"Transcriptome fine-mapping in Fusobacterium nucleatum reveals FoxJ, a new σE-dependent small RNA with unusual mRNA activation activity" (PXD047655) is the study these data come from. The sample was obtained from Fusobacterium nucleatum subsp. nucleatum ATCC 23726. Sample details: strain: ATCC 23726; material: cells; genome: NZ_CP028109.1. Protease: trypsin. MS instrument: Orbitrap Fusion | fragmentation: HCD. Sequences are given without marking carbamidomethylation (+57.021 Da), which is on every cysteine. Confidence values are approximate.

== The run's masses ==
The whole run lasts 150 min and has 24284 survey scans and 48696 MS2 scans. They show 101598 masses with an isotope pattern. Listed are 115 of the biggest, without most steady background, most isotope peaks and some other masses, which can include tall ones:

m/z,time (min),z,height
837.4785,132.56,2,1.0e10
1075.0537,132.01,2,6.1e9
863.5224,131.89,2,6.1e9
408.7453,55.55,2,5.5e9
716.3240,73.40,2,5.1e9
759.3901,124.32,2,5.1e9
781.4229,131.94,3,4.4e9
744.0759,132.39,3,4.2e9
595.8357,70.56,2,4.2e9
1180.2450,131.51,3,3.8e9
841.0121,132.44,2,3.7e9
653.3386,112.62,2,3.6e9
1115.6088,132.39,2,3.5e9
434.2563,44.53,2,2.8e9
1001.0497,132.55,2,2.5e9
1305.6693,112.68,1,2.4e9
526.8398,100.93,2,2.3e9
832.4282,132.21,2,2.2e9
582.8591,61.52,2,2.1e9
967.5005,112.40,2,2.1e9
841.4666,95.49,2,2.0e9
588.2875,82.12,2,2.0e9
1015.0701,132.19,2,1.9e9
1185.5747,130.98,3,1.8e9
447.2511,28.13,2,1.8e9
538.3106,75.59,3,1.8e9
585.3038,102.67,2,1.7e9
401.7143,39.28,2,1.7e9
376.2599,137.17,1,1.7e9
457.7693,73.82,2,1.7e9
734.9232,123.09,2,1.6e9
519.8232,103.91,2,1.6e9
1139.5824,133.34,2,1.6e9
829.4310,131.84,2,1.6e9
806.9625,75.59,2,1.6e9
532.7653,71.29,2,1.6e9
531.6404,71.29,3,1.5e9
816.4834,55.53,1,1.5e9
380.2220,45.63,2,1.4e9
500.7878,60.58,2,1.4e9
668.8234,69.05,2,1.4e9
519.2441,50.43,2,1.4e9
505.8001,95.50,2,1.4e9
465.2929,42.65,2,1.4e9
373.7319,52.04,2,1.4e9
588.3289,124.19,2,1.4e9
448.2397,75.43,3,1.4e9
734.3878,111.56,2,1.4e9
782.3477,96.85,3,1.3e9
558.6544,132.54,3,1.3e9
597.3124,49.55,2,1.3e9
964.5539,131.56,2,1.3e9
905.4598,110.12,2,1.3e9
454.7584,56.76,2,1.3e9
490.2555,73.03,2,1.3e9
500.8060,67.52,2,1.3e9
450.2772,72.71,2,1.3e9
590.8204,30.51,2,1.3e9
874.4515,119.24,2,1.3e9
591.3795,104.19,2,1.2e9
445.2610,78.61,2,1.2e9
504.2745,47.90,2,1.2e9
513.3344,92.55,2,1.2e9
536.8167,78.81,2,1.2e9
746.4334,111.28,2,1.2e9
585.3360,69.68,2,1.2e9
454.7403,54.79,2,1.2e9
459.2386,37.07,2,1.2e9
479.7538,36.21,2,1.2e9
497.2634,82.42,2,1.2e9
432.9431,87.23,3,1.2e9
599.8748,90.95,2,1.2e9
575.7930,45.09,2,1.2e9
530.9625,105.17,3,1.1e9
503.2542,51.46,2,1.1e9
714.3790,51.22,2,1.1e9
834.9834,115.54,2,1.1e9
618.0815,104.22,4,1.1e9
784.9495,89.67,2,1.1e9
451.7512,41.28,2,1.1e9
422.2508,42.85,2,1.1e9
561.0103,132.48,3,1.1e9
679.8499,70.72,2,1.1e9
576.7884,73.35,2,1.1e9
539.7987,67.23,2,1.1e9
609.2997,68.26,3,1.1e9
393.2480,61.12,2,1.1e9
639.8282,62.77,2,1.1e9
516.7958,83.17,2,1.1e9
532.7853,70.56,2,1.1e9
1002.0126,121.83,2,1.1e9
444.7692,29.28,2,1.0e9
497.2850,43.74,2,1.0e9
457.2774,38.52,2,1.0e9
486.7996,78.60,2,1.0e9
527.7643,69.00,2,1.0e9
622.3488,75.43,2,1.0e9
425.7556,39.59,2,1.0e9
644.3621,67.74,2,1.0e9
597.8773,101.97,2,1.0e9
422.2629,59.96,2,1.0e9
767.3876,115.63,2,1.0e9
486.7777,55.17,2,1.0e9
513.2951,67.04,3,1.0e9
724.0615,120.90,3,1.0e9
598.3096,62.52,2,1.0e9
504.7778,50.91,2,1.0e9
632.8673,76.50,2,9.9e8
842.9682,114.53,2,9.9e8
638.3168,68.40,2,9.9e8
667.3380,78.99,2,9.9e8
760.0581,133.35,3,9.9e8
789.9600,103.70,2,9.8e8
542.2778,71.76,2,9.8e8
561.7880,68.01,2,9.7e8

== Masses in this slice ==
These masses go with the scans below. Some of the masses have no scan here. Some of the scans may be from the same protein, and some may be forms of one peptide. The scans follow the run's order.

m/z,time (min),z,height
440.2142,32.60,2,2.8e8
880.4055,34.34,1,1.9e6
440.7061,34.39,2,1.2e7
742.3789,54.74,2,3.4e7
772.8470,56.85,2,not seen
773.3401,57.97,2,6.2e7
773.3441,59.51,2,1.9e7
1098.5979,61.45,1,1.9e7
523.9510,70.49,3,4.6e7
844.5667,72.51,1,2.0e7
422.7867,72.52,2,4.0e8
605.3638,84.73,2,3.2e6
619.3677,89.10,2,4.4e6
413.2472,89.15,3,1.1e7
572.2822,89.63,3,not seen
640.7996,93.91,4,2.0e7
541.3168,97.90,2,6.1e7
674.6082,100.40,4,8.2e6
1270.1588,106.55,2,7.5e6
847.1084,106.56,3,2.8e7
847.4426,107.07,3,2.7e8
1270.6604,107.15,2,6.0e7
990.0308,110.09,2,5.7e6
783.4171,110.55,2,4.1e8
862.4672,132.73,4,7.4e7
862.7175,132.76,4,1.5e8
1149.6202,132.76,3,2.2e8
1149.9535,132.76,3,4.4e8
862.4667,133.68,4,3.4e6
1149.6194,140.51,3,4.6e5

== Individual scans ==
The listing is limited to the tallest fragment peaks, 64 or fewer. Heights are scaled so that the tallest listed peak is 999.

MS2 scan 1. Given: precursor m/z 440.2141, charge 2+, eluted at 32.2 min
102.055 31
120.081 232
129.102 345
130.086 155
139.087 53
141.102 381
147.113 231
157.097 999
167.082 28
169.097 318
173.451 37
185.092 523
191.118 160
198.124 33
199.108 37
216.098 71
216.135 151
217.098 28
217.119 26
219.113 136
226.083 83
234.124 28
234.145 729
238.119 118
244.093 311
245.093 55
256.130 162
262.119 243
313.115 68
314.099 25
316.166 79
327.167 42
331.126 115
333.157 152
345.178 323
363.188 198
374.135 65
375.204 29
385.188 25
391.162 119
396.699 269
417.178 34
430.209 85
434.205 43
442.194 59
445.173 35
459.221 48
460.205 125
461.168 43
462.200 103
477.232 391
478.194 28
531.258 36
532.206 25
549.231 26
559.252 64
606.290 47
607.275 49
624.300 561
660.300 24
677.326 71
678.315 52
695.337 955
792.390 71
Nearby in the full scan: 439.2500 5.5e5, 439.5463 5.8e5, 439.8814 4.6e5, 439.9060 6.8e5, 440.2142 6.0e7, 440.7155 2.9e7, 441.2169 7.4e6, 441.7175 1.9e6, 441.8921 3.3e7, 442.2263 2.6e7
Top candidate: SPAFNESK
Confidence: 99%
Peak identities: {"157.10": "a2", "695.34": "y6", "234.15": "y2", "624.30": "y5", "185.09": "b2", "477.23": "y4", "141.10": "PA-CO internal", "129.10": "y1-H2O", "345.18": "y3-H2O", "169.10": "PA internal", "244.09": "NE internal", "396.70": "y7 2+", "262.12": "FN internal", "120.08": "immonium F", "147.11": "y1", "363.19": "y3", "256.13": "b3", "191.12": "AF-CO internal", "130.09": "y1-NH3", "333.16": "AFN internal", "216.14": "y2-H2O", "219.11": "AF internal", "460.21": "y4-NH3", "391.16": "FNE internal", "238.12": "b3-H2O", "331.13": "NES internal", "462.20": "AFNE internal", "430.21": "PAFN internal", "226.08": "NE-H2O internal", "316.17": "PAF internal", "216.10": "NE-CO internal", "792.39": "y7", "677.33": "y6-H2O", "313.12": "NES-H2O internal", "559.25": "PAFNE internal", "678.32": "y6-NH3", "607.28": "y5-NH3", "459.22": "y4-H2O", "606.29": "y5-H2O", "102.06": "immonium E", "167.08": "b2-H2O", "478.19": "FNES internal", "234.12": "FN-CO internal", "217.12": "y2-NH3", "385.19": "b4-H2O"}

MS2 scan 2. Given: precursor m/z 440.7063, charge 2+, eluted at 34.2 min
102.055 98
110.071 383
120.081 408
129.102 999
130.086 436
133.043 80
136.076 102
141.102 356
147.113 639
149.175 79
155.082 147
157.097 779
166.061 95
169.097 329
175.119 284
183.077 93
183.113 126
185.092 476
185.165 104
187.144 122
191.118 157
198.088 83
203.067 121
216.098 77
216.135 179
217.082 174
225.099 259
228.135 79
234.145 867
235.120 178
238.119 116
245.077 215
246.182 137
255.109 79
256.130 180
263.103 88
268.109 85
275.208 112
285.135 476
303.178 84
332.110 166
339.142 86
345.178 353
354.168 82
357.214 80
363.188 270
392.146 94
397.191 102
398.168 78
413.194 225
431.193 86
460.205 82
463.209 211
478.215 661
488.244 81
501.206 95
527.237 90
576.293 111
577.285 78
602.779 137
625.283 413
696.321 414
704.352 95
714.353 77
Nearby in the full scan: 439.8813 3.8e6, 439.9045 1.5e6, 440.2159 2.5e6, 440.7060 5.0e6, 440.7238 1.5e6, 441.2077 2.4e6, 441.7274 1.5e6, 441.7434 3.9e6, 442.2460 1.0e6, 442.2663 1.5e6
Relative to scan 1, the neutral mass is about 0.98 Da heavier. Shared peaks include scan 1's b2, b3, y1, y2 and y3. Shifted by that mass, divided by the ion's charge: scan 1's y4 to 478.22, y5 to 625.28, y6 to 696.32, y7 2+ to 397.19.
Top candidate: SPAFN[Deamidated]ESK
Confidence: 99%
Peak identities: {"129.10": "y1-H2O", "234.15": "y2", "157.10": "a2", "478.22": "y4", "147.11": "y1", "185.09": "b2", "130.09": "y1-NH3", "696.32": "y6", "625.28": "y5", "120.08": "immonium F", "141.10": "PA-CO internal", "345.18": "y3-H2O", "169.10": "PA internal", "363.19": "y3", "245.08": "N[Deamidated]E internal", "256.13": "b3", "216.14": "y2-H2O", "217.08": "ES internal", "332.11": "N[Deamidated]ES internal", "238.12": "b3-H2O", "397.19": "y7 2+", "102.06": "immonium E", "392.15": "FN[Deamidated]E internal", "263.10": "FN[Deamidated] internal", "431.19": "PAFN[Deamidated] internal", "460.21": "y4-H2O", "228.14": "a3"}

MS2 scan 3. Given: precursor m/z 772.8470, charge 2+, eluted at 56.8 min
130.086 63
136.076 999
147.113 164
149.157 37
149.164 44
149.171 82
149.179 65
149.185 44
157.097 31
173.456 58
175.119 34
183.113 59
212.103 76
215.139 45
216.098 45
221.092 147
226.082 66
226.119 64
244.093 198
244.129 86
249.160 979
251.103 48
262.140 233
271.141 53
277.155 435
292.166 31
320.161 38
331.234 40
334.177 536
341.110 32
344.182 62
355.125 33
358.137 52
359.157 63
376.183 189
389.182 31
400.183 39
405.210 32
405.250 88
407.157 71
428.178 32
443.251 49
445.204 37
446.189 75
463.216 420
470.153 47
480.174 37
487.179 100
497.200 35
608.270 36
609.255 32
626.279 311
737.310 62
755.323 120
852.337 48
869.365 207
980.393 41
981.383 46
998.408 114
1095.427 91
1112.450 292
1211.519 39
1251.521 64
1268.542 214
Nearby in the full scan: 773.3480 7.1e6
Top candidate: LYGVNENEYSNDK
Confidence: 99%
Peak identities: {"136.08": "immonium Y", "249.16": "a2", "334.18": "b3", "277.16": "b2", "463.22": "y4", "626.28": "y5", "1112.45": "y9", "262.14": "y2", "1268.54": "y11", "869.37": "y7", "244.09": "NE internal", "376.18": "y3", "147.11": "y1", "221.09": "YG internal", "755.32": "y6", "998.41": "y8", "487.18": "NENE internal", "1095.43": "y9-NH3", "244.13": "y2-H2O", "446.19": "y4-NH3", "407.16": "NEY internal", "226.08": "NE-H2O internal", "1251.52": "y11-NH3", "359.16": "y3-NH3", "130.09": "y1-NH3", "737.31": "y6-H2O", "271.14": "GVN internal", "358.14": "NEN internal", "251.10": "YS internal", "852.34": "y7-NH3", "981.38": "y8-NH3", "216.10": "NE-CO internal", "980.39": "y8-H2O", "400.18": "GVNE internal", "1211.52": "y10", "320.16": "YGV internal", "480.17": "YSND internal", "445.20": "y4-H2O", "608.27": "y5-H2O", "609.26": "y5-NH3", "157.10": "GV internal"}

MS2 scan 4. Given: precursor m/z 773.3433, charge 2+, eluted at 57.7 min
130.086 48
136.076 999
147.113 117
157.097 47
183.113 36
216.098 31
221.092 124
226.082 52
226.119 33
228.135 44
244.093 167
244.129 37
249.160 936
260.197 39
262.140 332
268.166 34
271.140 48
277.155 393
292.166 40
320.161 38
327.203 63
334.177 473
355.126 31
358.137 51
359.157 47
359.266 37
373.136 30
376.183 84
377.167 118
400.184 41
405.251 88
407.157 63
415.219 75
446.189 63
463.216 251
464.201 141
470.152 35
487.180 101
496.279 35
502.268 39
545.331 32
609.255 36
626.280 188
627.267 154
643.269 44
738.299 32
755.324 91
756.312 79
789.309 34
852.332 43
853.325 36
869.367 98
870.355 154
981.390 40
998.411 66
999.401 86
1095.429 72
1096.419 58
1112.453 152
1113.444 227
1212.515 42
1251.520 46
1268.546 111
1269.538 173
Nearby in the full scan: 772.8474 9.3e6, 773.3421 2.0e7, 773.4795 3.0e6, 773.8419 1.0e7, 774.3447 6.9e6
Compared with scan 3, this peptide measures about 0.99 Da heavier. The peaks in common include scan 3's b2, b3, y1 and y2. Shifted by that mass: that scan's y3 to 377.17, y4 to 464.20, y5 to 627.27, y6 to 756.31, y7 to 870.36.
Top candidate: LYGVNENEYSN[Deamidated]DK
Confidence: 50%
Close rivals: LYGVNEN[Deamidated]EYSNDK, 35%; LYGVN[Deamidated]ENEYSNDK, 5%
The peaks do not settle the modification site.
Peak identities (best match): {"136.08": "immonium Y", "249.16": "a2", "334.18": "b3", "277.16": "b2", "262.14": "y2", "1113.44": "y9", "1269.54": "y11", "244.09": "NE internal", "627.27": "y5", "870.36": "y7", "464.20": "y4", "221.09": "YG internal", "377.17": "y3", "147.11": "y1", "487.18": "NENE internal", "999.40": "y8", "756.31": "y6", "1095.43": "y9-H2O", "407.16": "NEY internal", "446.19": "y4-H2O", "1096.42": "y9-NH3", "226.08": "NE-H2O internal", "358.14": "NEN internal", "271.14": "GVN internal", "130.09": "y1-NH3", "157.10": "GV internal", "359.16": "y3-H2O", "1251.52": "y11-H2O", "852.33": "y7-H2O", "1212.52": "y10", "400.18": "GVNE internal", "981.39": "y8-H2O", "320.16": "YGV internal", "244.13": "y2-H2O", "609.26": "y5-H2O", "853.33": "y7-NH3", "738.30": "y6-H2O", "355.13": "ENE-H2O internal", "216.10": "NE-CO internal", "373.14": "ENE internal"}

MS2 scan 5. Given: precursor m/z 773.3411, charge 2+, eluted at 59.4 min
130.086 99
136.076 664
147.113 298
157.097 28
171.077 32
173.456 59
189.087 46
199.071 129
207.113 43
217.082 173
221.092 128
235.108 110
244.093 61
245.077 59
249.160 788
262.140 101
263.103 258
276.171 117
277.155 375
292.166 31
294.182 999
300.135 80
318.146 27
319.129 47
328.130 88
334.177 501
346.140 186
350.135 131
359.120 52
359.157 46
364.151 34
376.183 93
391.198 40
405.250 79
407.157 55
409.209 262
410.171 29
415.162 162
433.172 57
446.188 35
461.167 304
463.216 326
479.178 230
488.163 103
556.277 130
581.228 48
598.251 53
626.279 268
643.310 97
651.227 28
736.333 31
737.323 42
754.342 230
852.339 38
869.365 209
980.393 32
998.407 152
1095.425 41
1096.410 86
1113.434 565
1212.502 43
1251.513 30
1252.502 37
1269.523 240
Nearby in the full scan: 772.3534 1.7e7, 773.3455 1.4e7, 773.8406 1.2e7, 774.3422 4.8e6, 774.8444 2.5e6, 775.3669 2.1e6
Compared with scan 3, the neutral mass is about 0.99 Da heavier. The peaks in common include that scan's b3, y1, y2, y3, y4, y5, y7 and y8. Shifted by that mass: scan 3's y9 to 1113.43, y10 to 1212.50, y11 to 1269.52.
Top candidate: LYGVN[Deamidated]ENEYSNDK
Confidence: 99%
Peak identities: {"249.16": "a2", "136.08": "immonium Y", "1113.43": "y9", "334.18": "b3", "277.16": "b2", "463.22": "y4", "147.11": "y1", "626.28": "y5", "1269.52": "y11", "869.37": "y7", "217.08": "N[Deamidated]E-CO internal", "998.41": "y8", "221.09": "YG internal", "488.16": "N[Deamidated]ENE internal", "262.14": "y2", "130.09": "y1-NH3", "376.18": "y3", "1096.41": "y9-NH3", "244.09": "EN internal", "245.08": "N[Deamidated]E internal", "407.16": "NEY internal", "359.12": "N[Deamidated]EN internal", "359.16": "y3-NH3", "1212.50": "y10", "1095.43": "y9-H2O", "852.34": "y7-NH3", "1252.50": "y11-NH3", "446.19": "y4-NH3", "980.39": "y8-H2O", "1251.51": "y11-H2O", "157.10": "GV internal"}

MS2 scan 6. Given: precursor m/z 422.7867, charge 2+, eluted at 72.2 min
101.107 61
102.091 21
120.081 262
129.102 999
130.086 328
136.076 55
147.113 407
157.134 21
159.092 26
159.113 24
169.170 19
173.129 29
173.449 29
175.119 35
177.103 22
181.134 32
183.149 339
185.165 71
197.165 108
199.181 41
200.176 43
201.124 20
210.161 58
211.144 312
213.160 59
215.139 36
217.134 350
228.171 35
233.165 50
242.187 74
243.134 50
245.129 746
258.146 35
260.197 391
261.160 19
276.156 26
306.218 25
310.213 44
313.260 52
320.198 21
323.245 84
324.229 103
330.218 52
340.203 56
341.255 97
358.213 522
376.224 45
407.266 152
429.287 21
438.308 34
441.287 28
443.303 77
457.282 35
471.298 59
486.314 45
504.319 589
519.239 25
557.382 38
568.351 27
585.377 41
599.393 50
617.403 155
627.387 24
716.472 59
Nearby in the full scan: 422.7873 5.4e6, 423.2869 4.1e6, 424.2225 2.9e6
Top candidate: KVLPFLK
Confidence: 99%
Peak identities: {"129.10": "y1-H2O", "245.13": "PF internal", "504.32": "y4", "358.21": "LPF internal", "147.11": "y1", "260.20": "y2", "217.13": "PF-CO internal", "130.09": "y1-NH3", "211.14": "b2-NH3", "120.08": "immonium F", "617.40": "y5", "407.27": "y3", "324.23": "b3-NH3", "341.26": "b3", "323.25": "b3-H2O", "242.19": "y2-H2O", "185.17": "VL-CO internal", "101.11": "a1", "471.30": "LPFL internal", "213.16": "VL internal", "716.47": "y6", "210.16": "b2-H2O", "313.26": "a3", "233.17": "FL-CO internal", "310.21": "VLP internal", "200.18": "a2", "585.38": "b5", "557.38": "a5", "228.17": "b2", "457.28": "VLPF internal", "438.31": "b4", "568.35": "b5-NH3", "261.16": "FL internal"}

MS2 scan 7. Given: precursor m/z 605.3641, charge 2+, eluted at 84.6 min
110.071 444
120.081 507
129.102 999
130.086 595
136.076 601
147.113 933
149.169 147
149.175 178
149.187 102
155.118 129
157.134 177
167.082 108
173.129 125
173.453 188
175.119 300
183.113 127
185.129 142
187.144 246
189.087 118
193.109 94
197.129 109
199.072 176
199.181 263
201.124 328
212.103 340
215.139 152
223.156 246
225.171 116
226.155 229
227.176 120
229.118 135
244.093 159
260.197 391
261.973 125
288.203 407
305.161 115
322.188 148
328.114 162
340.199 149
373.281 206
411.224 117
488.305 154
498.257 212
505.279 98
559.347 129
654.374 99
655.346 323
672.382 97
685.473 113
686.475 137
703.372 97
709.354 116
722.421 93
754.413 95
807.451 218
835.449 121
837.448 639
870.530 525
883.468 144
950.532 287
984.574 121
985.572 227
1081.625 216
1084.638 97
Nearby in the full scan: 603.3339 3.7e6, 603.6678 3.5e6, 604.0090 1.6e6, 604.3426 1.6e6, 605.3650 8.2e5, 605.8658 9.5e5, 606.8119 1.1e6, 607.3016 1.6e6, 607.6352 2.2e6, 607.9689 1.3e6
Top candidate: KPNPTLADLLK
Confidence: 99%
Peak identities: {"129.10": "y1-H2O", "147.11": "y1", "837.45": "b8", "130.09": "y1-NH3", "870.53": "y8", "260.20": "y2", "950.53": "b9", "226.16": "b2", "1081.63": "y10", "498.26": "PTLAD internal", "373.28": "y3", "488.31": "y4", "340.20": "b3", "322.19": "b3-H2O", "559.35": "y5", "984.57": "y9", "722.42": "b7"}

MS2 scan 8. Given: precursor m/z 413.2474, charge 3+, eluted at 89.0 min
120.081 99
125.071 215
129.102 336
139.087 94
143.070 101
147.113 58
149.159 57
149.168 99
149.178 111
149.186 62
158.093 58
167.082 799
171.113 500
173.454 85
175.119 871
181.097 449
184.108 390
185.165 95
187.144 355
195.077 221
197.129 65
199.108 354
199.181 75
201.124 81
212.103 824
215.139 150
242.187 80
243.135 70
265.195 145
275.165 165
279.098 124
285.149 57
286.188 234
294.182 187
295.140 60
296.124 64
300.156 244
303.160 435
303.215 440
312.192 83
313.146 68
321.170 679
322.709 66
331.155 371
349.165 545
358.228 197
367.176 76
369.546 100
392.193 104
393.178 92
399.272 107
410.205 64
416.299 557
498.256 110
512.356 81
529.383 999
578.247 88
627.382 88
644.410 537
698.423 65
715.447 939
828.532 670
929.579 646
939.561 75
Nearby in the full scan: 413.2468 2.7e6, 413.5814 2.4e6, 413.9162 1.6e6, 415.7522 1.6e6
Top candidate: PNPTLADLLKR
Confidence: 99%
Peak identities: {"529.38": "y4", "715.45": "y6", "175.12": "y1", "212.10": "b2", "828.53": "y7", "929.58": "y8", "416.30": "y3", "644.41": "y5", "171.11": "PT-CO internal", "181.10": "PT-H2O internal", "303.22": "y2", "184.11": "a2", "187.14": "TL-CO internal", "199.11": "PT internal", "300.16": "LAD internal", "286.19": "y2-NH3", "195.08": "b2-NH3", "358.23": "y6 2+", "294.18": "PTL-H2O internal", "215.14": "TL internal", "265.20": "y4 2+", "498.26": "PTLAD internal", "399.27": "y3-NH3", "392.19": "b4-H2O", "393.18": "b4-NH3", "627.38": "y5-NH3", "312.19": "PTL internal", "512.36": "y4-NH3", "242.19": "LK internal", "322.71": "y5 2+", "197.13": "TL-H2O internal", "698.42": "y6-NH3", "410.21": "b4", "158.09": "y1-NH3"}

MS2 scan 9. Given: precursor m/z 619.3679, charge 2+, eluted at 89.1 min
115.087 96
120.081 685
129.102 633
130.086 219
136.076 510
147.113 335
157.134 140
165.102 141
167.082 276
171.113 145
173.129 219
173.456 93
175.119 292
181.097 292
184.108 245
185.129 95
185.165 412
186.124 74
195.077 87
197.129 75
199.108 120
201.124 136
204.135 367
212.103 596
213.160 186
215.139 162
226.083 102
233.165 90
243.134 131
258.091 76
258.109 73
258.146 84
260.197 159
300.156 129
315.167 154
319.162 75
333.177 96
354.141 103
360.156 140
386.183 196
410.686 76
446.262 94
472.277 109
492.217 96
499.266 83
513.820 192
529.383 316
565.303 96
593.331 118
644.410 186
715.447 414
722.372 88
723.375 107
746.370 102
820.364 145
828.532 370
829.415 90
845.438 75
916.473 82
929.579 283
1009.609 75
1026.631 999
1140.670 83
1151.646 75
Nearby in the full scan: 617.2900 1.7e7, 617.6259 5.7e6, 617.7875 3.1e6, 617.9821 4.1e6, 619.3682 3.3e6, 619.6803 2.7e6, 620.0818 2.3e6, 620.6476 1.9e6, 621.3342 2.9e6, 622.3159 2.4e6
Same neutral mass as scan 8, in a different charge state and at about the same time. The peaks in common include that scan's b2, y1, y4, y5, y6, y7 and y8.
Top candidate: PNPTLADLLKR
Confidence: 99%
Peak identities: {"1026.63": "y9", "212.10": "b2", "715.45": "y6", "828.53": "y7", "529.38": "y4", "175.12": "y1", "929.58": "y8", "184.11": "a2", "513.82": "y9 2+", "644.41": "y5", "300.16": "LAD internal", "195.08": "b2-NH3", "1140.67": "y10", "1009.61": "y9-NH3"}

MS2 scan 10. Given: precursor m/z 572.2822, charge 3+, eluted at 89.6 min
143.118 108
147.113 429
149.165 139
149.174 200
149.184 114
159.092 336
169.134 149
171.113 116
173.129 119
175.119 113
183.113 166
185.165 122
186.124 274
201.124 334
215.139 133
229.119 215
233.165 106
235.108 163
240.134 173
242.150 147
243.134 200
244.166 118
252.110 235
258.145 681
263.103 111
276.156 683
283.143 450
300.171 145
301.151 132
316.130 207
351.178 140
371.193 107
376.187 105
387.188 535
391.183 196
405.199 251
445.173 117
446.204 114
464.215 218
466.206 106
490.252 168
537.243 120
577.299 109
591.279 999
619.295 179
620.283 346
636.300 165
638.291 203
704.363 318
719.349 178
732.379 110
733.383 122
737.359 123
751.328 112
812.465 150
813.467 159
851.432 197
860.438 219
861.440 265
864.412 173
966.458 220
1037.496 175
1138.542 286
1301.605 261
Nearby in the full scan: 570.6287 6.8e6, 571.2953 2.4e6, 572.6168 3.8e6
Top candidate: IDGKYTADFLWEEK
Confidence: 99%
Peak identities: {"591.28": "y4", "276.16": "y2", "258.15": "a3", "387.19": "y3-H2O", "147.11": "y1", "159.09": "immonium W", "201.12": "a2", "704.36": "y5", "1138.54": "y9", "186.12": "GK internal", "1301.61": "y10", "405.20": "y3", "966.46": "y7", "464.22": "DGKY internal", "229.12": "b2", "316.13": "WE internal", "851.43": "y6", "1037.50": "y8", "864.41": "b8", "235.11": "DF-CO internal", "300.17": "LW internal", "301.15": "DGK internal", "445.17": "WEE internal", "263.10": "DF internal", "577.30": "b5", "376.19": "DFL internal"}

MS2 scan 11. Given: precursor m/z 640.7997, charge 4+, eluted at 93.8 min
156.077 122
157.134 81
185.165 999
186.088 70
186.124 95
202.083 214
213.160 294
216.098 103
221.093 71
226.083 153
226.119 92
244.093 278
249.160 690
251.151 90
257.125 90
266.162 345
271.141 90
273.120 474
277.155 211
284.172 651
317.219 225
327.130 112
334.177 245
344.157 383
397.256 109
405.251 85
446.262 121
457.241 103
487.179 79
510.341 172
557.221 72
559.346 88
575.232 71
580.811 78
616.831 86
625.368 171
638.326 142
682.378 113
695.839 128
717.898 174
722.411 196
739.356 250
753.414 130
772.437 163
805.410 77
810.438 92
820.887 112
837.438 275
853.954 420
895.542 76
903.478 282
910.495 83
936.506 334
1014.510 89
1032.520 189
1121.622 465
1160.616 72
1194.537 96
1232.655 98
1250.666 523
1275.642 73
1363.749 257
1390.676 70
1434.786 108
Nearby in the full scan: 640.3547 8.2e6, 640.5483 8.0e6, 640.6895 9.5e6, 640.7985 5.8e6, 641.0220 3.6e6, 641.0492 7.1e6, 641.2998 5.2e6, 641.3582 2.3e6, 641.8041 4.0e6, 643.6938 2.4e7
Top candidate: LYGVNENEYSN[Deamidated]DKEMFDLIHK as its M+1 isotope
Confidence: 90%
Peak identities: {"249.16": "a2", "284.17": "y2", "266.16": "y2-H2O", "903.48": "y7", "739.36": "y12 2+", "334.18": "b3", "277.16": "b2", "1032.52": "y8", "510.34": "y4", "625.37": "y5", "772.44": "y6", "638.33": "y10 2+", "695.84": "y11 2+", "820.89": "y13 2+", "397.26": "y3", "271.14": "GVN internal", "1014.51": "y8-H2O", "487.18": "NENE internal", "580.81": "y9 2+", "1275.64": "y10", "1160.62": "y9", "1390.68": "y11"}

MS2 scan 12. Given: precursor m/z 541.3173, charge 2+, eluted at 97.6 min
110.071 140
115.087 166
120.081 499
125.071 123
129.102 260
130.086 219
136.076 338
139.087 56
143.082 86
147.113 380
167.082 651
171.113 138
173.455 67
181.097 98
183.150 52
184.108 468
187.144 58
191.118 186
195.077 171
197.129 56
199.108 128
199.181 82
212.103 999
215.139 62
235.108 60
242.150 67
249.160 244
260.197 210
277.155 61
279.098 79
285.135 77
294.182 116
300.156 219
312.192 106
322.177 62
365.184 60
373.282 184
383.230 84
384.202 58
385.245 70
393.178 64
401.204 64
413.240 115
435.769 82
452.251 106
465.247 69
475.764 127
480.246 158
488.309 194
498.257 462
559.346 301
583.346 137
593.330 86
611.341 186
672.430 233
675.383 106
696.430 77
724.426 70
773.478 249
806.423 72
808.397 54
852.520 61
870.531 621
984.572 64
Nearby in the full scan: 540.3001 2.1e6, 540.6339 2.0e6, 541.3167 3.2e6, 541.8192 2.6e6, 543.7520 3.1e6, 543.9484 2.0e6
Compared with scan 7, the neutral mass is about 128.09 Da lighter. Recurring here: scan 7's y1, y2, y3, y4, y5, y8 and y9. Shifted by that mass: scan 7's b3 to 212.10 (b2 here).
Top candidate: PNPTLADLLK
Confidence: 99%
Peak identities: {"212.10": "b2", "870.53": "y8", "184.11": "a2", "498.26": "PTLAD internal", "147.11": "y1", "559.35": "y5", "129.10": "y1-H2O", "773.48": "y7", "672.43": "y6", "130.09": "y1-NH3", "300.16": "LAD internal", "260.20": "y2", "488.31": "y4", "611.34": "PTLADL internal", "373.28": "y3", "195.08": "b2-NH3", "171.11": "PT-CO internal", "199.11": "PT internal", "294.18": "PTL-H2O internal", "413.24": "LADL internal", "312.19": "PTL internal", "181.10": "PT-H2O internal", "383.23": "PTLA internal", "435.77": "y8 2+", "393.18": "b4-NH3", "984.57": "y9", "401.20": "TLAD internal", "215.14": "TL internal", "852.52": "y8-H2O", "187.14": "TL-CO internal", "197.13": "TL-H2O internal"}

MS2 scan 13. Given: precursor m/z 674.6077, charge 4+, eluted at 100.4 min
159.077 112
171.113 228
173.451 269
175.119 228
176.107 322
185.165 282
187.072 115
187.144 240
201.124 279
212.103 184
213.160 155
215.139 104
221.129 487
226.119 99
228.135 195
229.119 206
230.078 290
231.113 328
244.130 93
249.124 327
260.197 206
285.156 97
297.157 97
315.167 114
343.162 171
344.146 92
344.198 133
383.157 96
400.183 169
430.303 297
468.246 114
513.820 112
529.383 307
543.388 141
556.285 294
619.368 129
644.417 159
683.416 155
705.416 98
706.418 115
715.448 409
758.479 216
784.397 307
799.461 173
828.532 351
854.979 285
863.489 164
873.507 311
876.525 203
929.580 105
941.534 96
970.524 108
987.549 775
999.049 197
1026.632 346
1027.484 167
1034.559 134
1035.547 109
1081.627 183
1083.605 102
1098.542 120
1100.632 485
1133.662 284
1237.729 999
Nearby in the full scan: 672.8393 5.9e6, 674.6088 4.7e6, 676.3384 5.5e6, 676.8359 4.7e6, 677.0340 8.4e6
Relative to scan 9, the neutral mass is about 1457.68 Da heavier. The peaks in common include scan 9's y1, y4, y5, y6, y7, y8, y9 and y9 2+.
Top candidate: GLNDLDADGVQTMKPNPTLADLLKR
Confidence: 99%
Peak identities: {"1237.73": "y11", "715.45": "y6", "828.53": "y7", "1026.63": "y9", "529.38": "y4", "854.98": "y15-NH3 2+", "171.11": "b2", "175.12": "y1", "999.05": "y18 2+", "799.46": "y14 2+", "343.16": "LND internal", "400.18": "b4", "863.49": "y15 2+", "644.42": "y5", "683.42": "y12 2+", "1034.56": "y19 2+", "619.37": "y11 2+", "513.82": "y9 2+", "929.58": "y8", "285.16": "b3", "941.53": "y17 2+", "383.16": "b4-NH3", "344.15": "DLD internal"}
Likely also present: FTLNDNTLGLLK (2+, m/z 674.88): b2 249.12, y2 260.20, y4 430.30, y5 543.39, y7 758.48, y8 873.51, y9 987.55, y10 1100.63

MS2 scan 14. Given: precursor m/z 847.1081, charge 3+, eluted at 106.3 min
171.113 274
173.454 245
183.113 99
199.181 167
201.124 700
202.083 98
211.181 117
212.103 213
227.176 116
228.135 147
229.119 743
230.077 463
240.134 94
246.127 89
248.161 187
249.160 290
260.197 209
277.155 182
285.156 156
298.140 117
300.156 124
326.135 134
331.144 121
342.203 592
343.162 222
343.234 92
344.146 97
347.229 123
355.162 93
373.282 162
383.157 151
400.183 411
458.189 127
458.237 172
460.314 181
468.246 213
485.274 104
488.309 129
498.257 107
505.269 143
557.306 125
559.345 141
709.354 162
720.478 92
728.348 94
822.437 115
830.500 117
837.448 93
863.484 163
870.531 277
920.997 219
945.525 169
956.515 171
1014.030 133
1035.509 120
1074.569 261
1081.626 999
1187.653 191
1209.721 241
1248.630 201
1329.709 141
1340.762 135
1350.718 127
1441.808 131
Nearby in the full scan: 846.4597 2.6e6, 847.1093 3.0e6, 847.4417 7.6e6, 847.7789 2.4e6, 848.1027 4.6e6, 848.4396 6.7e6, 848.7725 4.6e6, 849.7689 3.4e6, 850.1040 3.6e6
Compared with scan 13, this peptide measures about 156.10 Da lighter. Shared peaks include that scan's b2, b3 and b4. Shifted by that mass: that scan's y4 to 373.28 (y3 here), y5 to 488.31 (y4 here), y6 to 559.35 (y5 here), y9 to 870.53 (y8 here), y11 to 1081.63 (y10 here).
Top candidate: GLNDLDADGVQTMKPNPTLADLLK
Confidence: 99%
Peak identities: {"1081.63": "y10", "342.20": "DLL internal", "400.18": "b4", "870.53": "y8", "171.11": "b2", "1209.72": "y11", "343.16": "LND internal", "921.00": "y17 2+", "260.20": "y2", "956.52": "y18 2+", "863.48": "y16 2+", "373.28": "y3", "285.16": "b3", "383.16": "b4-NH3", "559.35": "y5", "1340.76": "y12", "1014.03": "y19 2+", "1441.81": "y13", "488.31": "y4", "458.19": "NDLD internal", "300.16": "LDA internal", "498.26": "PTLAD internal", "344.15": "DLD internal"}

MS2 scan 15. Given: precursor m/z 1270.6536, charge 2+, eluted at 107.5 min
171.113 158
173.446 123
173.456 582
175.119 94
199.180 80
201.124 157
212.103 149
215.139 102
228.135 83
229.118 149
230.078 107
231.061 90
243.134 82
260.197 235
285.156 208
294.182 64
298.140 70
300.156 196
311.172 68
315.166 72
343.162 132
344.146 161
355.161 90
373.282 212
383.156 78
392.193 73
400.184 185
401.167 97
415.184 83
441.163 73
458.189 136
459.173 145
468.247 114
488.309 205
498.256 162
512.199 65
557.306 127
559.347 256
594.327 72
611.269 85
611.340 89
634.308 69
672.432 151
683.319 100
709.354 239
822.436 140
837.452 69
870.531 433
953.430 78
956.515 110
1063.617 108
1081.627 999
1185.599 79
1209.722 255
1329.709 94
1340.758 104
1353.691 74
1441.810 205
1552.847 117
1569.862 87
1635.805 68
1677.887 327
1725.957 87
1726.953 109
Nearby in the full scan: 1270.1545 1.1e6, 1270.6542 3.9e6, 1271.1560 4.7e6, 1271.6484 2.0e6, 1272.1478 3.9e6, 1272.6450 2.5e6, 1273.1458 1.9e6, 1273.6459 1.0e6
Top candidate: GLNDLDADGVQTMKPNPTLADLLK as its M+1 isotope
Confidence: 30%
Close rivals: GLN[Deamidated]DLDADGVQTMKPNPTLADLLK, 20%
Deamidation and a 13C precursor both add about 1 Da.
Peak identities (best match): {"1081.63": "y10", "870.53": "y8", "559.35": "y5", "1209.72": "y11", "260.20": "y2", "373.28": "y3", "285.16": "b3", "488.31": "y4", "1441.81": "y13", "300.16": "LDA internal", "400.18": "b4", "498.26": "PTLAD internal", "344.15": "DLD internal", "171.11": "b2", "201.12": "DL-CO internal", "672.43": "y6", "229.12": "DL internal", "212.10": "PN internal", "458.19": "NDLD internal", "343.16": "LND internal", "1552.85": "y14-NH3", "956.52": "y18 2+", "1726.95": "y16 iso1", "1063.62": "y10-H2O", "230.08": "ND internal", "1340.76": "y12", "215.14": "TL internal", "611.34": "PTLADL internal", "1569.86": "y14", "1725.96": "y16", "611.27": "b6-NH3", "415.18": "DLDA internal", "228.14": "LN internal", "953.43": "b10-NH3", "383.16": "b4-NH3", "594.33": "PNPTLA internal"}

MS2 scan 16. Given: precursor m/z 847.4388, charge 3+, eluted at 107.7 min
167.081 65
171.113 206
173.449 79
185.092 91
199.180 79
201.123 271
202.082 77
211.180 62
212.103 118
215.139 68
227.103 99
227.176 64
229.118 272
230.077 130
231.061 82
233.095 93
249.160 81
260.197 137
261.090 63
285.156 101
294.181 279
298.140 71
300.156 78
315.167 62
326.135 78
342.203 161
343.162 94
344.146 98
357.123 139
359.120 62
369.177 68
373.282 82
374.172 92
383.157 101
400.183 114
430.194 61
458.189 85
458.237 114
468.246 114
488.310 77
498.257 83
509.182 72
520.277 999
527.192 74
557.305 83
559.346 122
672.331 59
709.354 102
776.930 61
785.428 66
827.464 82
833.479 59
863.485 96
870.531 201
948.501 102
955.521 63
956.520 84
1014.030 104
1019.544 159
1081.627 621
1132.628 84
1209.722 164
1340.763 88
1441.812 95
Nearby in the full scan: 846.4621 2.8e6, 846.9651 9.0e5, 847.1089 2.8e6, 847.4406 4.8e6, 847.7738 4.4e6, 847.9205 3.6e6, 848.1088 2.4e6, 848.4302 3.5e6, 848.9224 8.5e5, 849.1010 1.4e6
Top candidate: GLNDLDADGVQTMKPNPTLADLLK as its M+1 isotope
Confidence: 90%
Peak identities: {"1081.63": "y10", "171.11": "b2", "870.53": "y8", "1209.72": "y11", "342.20": "DLL internal", "260.20": "y2", "559.35": "y5", "400.18": "b4", "1014.03": "y19 2+", "383.16": "b4-NH3", "285.16": "b3", "344.15": "DLD internal", "863.49": "y16 2+", "1441.81": "y13", "343.16": "LND internal", "1340.76": "y12", "458.19": "NDLD internal", "956.52": "y18 2+", "498.26": "PTLAD internal", "373.28": "y3", "300.16": "LDA internal", "488.31": "y4", "359.12": "DADG internal", "776.93": "y14-NH3 2+"}

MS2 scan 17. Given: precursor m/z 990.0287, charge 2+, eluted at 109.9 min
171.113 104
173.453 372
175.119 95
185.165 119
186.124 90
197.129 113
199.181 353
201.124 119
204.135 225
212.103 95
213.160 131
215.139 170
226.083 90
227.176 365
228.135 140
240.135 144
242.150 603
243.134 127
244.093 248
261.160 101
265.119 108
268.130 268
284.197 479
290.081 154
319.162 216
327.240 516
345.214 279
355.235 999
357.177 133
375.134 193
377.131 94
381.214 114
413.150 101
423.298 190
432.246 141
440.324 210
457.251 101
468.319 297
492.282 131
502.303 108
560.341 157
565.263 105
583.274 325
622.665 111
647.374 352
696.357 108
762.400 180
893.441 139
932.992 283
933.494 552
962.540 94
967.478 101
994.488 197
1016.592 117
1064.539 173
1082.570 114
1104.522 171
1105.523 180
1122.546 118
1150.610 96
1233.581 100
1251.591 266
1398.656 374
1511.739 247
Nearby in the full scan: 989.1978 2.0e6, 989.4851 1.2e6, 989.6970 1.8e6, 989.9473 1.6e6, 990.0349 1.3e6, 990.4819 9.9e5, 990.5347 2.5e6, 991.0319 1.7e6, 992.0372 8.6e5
Top candidate: ILGAILFEQTMDSKIDGK
Confidence: 99%
Peak identities: {"355.24": "b4", "242.15": "LGA internal", "933.49": "y17 2+", "327.24": "a4", "284.20": "b3", "1398.66": "y12", "227.18": "b2", "199.18": "a2", "647.37": "y6", "468.32": "b5", "1251.59": "y11", "1511.74": "y13", "204.14": "y2", "319.16": "y3", "440.32": "a5", "994.49": "y9", "762.40": "y7", "1105.52": "y10-NH3", "560.34": "y5", "432.25": "y4", "893.44": "y8", "1122.55": "y10", "171.11": "LG internal", "261.16": "LF internal", "1233.58": "y11-H2O", "186.12": "y2-H2O"}

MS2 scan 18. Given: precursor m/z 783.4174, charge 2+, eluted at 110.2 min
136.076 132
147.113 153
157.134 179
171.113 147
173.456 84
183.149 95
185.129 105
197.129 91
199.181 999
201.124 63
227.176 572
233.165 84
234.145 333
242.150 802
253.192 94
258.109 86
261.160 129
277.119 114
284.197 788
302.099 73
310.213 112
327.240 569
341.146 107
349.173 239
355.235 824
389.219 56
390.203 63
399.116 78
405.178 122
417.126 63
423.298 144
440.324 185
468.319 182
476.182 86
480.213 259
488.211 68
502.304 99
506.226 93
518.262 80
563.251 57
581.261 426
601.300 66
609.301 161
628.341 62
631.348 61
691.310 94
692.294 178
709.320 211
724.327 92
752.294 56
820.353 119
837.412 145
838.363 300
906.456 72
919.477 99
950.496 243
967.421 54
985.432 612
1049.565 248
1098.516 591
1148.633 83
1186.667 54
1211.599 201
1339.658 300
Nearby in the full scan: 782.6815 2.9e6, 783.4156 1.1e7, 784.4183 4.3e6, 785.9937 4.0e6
Relative to scan 17, this peptide measures about 413.22 Da lighter. Recurring here: that scan's b2, b3, b4 and b5. Moved by the same mass: that scan's y5 to 147.11 (y1 here), y6 to 234.15 (y2 here), y7 to 349.17 (y3 here), y8 to 480.21 (y4 here), y9 to 581.26 (y5 here).
Top candidate: ILGAILFEQTMDSK
Confidence: 99%
Peak identities: {"199.18": "a2", "355.24": "b4", "242.15": "LGA internal", "284.20": "b3", "985.43": "y8", "1098.52": "y9", "227.18": "b2", "327.24": "a4", "581.26": "y5", "234.15": "y2", "838.36": "y7", "1339.66": "y12", "480.21": "y4", "349.17": "y3", "709.32": "y6", "1211.60": "y10", "440.32": "a5", "468.32": "b5", "157.13": "AI-CO internal", "692.29": "y6-NH3", "147.11": "y1", "171.11": "LG internal", "261.16": "LF internal", "405.18": "FEQ internal", "820.35": "y7-H2O", "277.12": "FE internal", "185.13": "AI internal", "691.31": "y6-H2O", "506.23": "FEQT internal", "476.18": "QTMD internal", "258.11": "EQ internal", "233.17": "LF-CO internal", "518.26": "LFEQ internal", "390.20": "LFE internal", "563.25": "y5-H2O", "967.42": "y8-H2O"}

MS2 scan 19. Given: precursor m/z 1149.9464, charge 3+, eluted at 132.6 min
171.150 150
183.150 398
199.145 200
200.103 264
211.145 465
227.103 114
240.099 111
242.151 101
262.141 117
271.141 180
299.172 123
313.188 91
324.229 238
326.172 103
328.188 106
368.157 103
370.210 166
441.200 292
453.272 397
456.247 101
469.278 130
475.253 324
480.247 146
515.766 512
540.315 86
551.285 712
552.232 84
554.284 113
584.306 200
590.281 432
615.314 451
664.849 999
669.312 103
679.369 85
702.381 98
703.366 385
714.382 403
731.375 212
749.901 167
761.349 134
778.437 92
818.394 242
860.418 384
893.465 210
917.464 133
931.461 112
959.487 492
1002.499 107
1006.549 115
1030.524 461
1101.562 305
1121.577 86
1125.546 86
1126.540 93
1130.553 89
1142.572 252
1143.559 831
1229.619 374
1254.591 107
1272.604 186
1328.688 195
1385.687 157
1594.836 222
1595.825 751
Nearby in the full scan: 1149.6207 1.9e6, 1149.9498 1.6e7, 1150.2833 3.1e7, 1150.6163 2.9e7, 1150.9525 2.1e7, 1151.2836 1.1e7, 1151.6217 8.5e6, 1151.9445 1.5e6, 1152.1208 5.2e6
Top candidate: VVEQQFEVAAQVVAAGLIPIIEPEVDIN[Deamidated]NVDK
Confidence: 95%
Peak identities: {"1143.56": "y10", "1595.83": "y14", "959.49": "b8", "211.15": "IP internal", "1030.52": "b9", "590.28": "y5", "183.15": "IP-CO internal", "453.27": "PIIE internal", "703.37": "y6", "860.42": "b7", "1229.62": "b11", "475.25": "y4", "1101.56": "b10", "441.20": "PEVD internal", "200.10": "AQ internal", "818.39": "y7", "324.23": "LIP internal", "731.38": "b6", "584.31": "b5", "199.15": "b2", "1328.69": "b12", "1272.60": "y11", "271.14": "AAQ internal", "370.21": "VAAQ internal", "1385.69": "y12", "171.15": "a2", "917.46": "y8", "299.17": "AQV internal", "262.14": "y2", "227.10": "EP internal", "554.28": "PEVDI internal", "1254.59": "y11-H2O", "328.19": "b3", "669.31": "PEVDIN[Deamidated] internal", "326.17": "PEV internal", "456.25": "b4", "242.15": "VAA internal", "1126.54": "y10-NH3", "313.19": "AAGL internal", "1125.55": "y10-H2O", "679.37": "PIIEPE internal"}

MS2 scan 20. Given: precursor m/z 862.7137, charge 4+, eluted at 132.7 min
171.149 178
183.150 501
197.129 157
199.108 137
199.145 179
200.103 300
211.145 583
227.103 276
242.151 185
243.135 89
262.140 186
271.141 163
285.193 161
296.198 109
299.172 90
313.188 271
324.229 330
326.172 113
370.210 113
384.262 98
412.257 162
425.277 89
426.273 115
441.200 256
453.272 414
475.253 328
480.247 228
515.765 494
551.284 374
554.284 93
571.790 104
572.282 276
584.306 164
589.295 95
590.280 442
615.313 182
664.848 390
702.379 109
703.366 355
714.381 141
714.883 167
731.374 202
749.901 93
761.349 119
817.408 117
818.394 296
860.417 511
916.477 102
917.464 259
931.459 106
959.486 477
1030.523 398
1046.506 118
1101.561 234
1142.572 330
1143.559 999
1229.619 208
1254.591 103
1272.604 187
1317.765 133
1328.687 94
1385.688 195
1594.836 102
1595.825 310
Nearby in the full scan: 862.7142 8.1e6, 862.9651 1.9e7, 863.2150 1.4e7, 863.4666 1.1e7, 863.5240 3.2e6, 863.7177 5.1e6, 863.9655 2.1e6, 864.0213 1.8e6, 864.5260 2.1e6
The same neutral mass as scan 19, in a different charge state and at about the same time. The peaks in common include that scan's y5, y6, y7, y8, y10, y11, y12 and y14.
Top candidate: VVEQQFEVAAQVVAAGLIPIIEPEVDIN[Deamidated]NVDK
Confidence: 95%
Peak identities: {"1143.56": "y10", "211.15": "IP internal", "860.42": "b7", "183.15": "IP-CO internal", "959.49": "b8", "590.28": "y5", "453.27": "PIIE internal", "1030.52": "b9", "703.37": "y6", "324.23": "LIP internal", "475.25": "y4", "1595.83": "y14", "200.10": "AQ internal", "818.39": "y7", "572.28": "y10 2+", "227.10": "EP internal", "313.19": "AAGL internal", "917.46": "y8", "441.20": "PEVD internal", "1101.56": "b10", "1229.62": "b11", "731.37": "b6", "1385.69": "y12", "1272.60": "y11", "262.14": "y2", "242.15": "VAA internal", "199.15": "b2", "171.15": "a2", "584.31": "b5", "271.14": "AAQ internal", "199.11": "EP-CO internal", "1046.51": "y9", "326.17": "PEV internal", "370.21": "VAAQ internal", "1254.59": "y11-H2O", "1328.69": "b12", "554.28": "PEVDI internal", "299.17": "AQV internal", "243.14": "IE internal"}

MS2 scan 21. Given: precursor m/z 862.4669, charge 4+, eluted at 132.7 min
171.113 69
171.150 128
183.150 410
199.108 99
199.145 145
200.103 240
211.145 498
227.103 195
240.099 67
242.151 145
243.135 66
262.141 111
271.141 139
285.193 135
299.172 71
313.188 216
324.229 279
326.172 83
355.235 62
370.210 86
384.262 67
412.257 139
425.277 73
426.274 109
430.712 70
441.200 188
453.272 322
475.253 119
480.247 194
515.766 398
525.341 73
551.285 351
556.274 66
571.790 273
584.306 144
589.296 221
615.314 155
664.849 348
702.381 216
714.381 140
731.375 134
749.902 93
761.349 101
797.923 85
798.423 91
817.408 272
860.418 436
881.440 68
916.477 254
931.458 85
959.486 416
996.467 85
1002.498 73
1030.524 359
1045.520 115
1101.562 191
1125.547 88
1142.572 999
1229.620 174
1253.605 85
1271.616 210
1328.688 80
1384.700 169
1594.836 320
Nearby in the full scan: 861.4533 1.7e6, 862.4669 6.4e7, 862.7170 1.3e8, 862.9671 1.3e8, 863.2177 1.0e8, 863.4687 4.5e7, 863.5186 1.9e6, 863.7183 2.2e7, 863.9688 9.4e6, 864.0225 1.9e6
Against scan 19, the neutral mass is about 0.98 Da lighter. Recurring here: scan 19's b7, b8, b9, b10, b11, b12, y2 and y4. Shifted by that mass: that scan's y5 to 589.30, y6 to 702.38, y7 to 817.41, y8 to 916.48, y10 to 1142.57.
Top candidate: VVEQQFEVAAQVVAAGLIPIIEPEVDINNVDK
Confidence: 99%
Peak identities: {"1142.57": "y10", "211.15": "IP internal", "860.42": "b7", "959.49": "b8", "183.15": "IP-CO internal", "1030.52": "b9", "453.27": "PIIE internal", "1594.84": "y14", "324.23": "LIP internal", "571.79": "y10 2+", "817.41": "y7", "916.48": "y8", "200.10": "AQ internal", "589.30": "y5", "702.38": "y6", "313.19": "AAGL internal", "1271.62": "y11", "227.10": "EP internal", "1101.56": "b10", "441.20": "PEVD internal", "1229.62": "b11", "1384.70": "y12", "242.15": "VAA internal", "199.15": "b2", "584.31": "b5", "271.14": "AAQ internal", "731.38": "b6", "171.15": "a2", "475.25": "y4", "1045.52": "y9", "262.14": "y2", "199.11": "EP-CO internal", "798.42": "y14 2+ iso1", "1125.55": "y10-NH3", "370.21": "VAAQ internal", "797.92": "y14 2+", "1253.61": "y11-H2O", "326.17": "PEV internal", "1328.69": "b12", "299.17": "AQV internal", "171.11": "VA internal", "243.14": "IE internal", "355.24": "AGLI internal"}

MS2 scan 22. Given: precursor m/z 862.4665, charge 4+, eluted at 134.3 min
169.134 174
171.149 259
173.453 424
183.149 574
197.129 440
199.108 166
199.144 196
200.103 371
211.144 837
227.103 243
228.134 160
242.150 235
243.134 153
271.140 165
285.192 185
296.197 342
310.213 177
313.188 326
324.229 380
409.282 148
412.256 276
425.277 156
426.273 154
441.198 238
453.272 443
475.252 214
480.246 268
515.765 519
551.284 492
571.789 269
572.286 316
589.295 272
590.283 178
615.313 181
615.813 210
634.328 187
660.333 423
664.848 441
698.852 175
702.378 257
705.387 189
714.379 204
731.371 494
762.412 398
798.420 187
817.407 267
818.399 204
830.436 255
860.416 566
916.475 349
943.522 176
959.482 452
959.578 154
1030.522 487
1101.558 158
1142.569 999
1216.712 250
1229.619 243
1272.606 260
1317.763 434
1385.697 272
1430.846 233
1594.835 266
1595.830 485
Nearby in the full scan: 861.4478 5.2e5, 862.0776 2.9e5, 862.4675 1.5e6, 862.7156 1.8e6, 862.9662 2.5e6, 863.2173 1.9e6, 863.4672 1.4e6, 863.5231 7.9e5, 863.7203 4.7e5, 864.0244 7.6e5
The same precursor as scan 21, but 2 min later. The peaks in common include that scan's y4, y5, y6, y7, y8, y10, y10 2+ and y14.
Top candidate: VVEQQFEVAAQVVAAGLIPIIEPEVDINNVDK
Confidence: 90%
Peak identities: {"1142.57": "y10", "860.42": "b7", "731.37": "b6", "1030.52": "b9", "1595.83": "y14 iso1", "959.48": "b8", "453.27": "PIIE internal", "324.23": "LIP internal", "200.10": "AAG internal", "916.48": "y8", "313.19": "AAGL internal", "572.29": "y10 2+ iso1", "589.30": "y5", "571.79": "y10 2+", "817.41": "y7", "1594.84": "y14", "171.15": "a2", "702.38": "y6", "1229.62": "b11", "441.20": "PEVD internal", "242.15": "VAA internal", "475.25": "y4", "199.14": "b2", "271.14": "AAQ internal", "1101.56": "b10"}

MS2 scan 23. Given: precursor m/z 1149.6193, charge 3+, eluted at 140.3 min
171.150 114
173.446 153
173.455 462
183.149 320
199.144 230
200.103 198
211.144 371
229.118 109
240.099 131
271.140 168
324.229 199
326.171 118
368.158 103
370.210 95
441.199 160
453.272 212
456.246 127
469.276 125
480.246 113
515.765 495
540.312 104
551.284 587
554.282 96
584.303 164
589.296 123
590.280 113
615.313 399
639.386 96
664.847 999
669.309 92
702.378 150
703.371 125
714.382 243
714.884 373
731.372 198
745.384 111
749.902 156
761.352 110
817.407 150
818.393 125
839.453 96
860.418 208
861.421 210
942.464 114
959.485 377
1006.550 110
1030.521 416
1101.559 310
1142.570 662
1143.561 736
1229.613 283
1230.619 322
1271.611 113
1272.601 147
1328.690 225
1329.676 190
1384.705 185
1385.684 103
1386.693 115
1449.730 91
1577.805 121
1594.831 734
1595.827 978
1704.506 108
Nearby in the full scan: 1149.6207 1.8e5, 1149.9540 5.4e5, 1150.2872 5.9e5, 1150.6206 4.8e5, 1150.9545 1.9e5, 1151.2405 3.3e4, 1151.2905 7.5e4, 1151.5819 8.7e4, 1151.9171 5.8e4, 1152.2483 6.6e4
Same neutral mass as scan 22, in a different charge state, but 6 min later. The peaks in common include that scan's b9, b10, b11, y5, y6, y7, y10 and y14.
Top candidate: VVEQQFEVAAQVVAAGLIPIIEPEVDINNVDK
Confidence: 99%
Peak identities: {"1595.83": "y14 iso1", "1594.83": "y14", "1142.57": "y10", "1030.52": "b9", "959.49": "b8", "1230.62": "b11 iso1", "1101.56": "b10", "1229.61": "b11", "199.14": "b2", "1328.69": "b12", "453.27": "PIIE internal", "861.42": "b7 iso1", "860.42": "b7", "324.23": "LIP internal", "731.37": "b6", "200.10": "AAG internal", "1384.71": "y12", "271.14": "AAQ internal", "584.30": "b5", "441.20": "PEVD internal", "817.41": "y7", "702.38": "y6", "456.25": "b4", "589.30": "y5", "1577.81": "y14-NH3", "326.17": "PEV internal", "942.46": "b8-NH3", "171.15": "a2", "1271.61": "y11", "554.28": "PEVDI internal", "370.21": "VAAQ internal"}

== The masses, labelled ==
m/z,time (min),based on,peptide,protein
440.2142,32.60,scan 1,SPAFNESK,fda
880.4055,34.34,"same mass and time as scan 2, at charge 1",SPAFN[Deamidated]ESK,fda
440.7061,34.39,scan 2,SPAFN[Deamidated]ESK,fda
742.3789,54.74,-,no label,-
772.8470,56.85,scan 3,LYGVNENEYSNDK,fda
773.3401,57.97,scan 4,LYGVNENEYSN[Deamidated]DK (site uncertain),fda
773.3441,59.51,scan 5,LYGVN[Deamidated]ENEYSNDK,fda
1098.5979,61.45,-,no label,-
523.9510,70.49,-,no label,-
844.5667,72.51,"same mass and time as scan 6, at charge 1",KVLPFLK,fda
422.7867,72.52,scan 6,KVLPFLK,fda
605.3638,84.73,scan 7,KPNPTLADLLK,fda
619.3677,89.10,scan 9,PNPTLADLLKR,fda
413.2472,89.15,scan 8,PNPTLADLLKR,fda
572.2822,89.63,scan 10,IDGKYTADFLWEEK,fda
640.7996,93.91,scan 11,LYGVNENEYSN[Deamidated]DKEMFDLIHK as its M+1 isotope,fda
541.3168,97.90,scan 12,PNPTLADLLK,fda
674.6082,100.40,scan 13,GLNDLDADGVQTMKPNPTLADLLKR,fda
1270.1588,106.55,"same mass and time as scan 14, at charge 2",GLNDLDADGVQTMKPNPTLADLLK,fda
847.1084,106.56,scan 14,GLNDLDADGVQTMKPNPTLADLLK,fda
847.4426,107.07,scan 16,GLNDLDADGVQTMKPNPTLADLLK as its M+1 isotope,fda
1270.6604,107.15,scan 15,GLNDLDADGVQTMKPNPTLADLLK as its M+1 isotope (only a guess),"fda, if the peptide is right"
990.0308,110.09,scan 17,ILGAILFEQTMDSKIDGK,fda
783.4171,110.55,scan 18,ILGAILFEQTMDSK,fda
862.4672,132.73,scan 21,VVEQQFEVAAQVVAAGLIPIIEPEVDINNVDK,fda
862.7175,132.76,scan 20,VVEQQFEVAAQVVAAGLIPIIEPEVDIN[Deamidated]NVDK,fda
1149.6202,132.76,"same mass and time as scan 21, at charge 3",VVEQQFEVAAQVVAAGLIPIIEPEVDINNVDK,fda
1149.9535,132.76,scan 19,VVEQQFEVAAQVVAAGLIPIIEPEVDIN[Deamidated]NVDK,fda
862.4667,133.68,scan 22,VVEQQFEVAAQVVAAGLIPIIEPEVDINNVDK,fda
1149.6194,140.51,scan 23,VVEQQFEVAAQVVAAGLIPIIEPEVDINNVDK,fda

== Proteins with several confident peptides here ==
- Scans 1, 2, 3, 4, 5, 6, 7, 8, 9, 10, 11, 12, 13, 14, 16, 17, 18, 19, 20, 21, 22 and 23: 13 peptides of Fructose-bisphosphate aldolase class 1 (fda, Q8RGH3). These scans cover residues 31-51, 59-101, 105-129 and 155-186 of its 295 residues. Scan 15 may belong here too.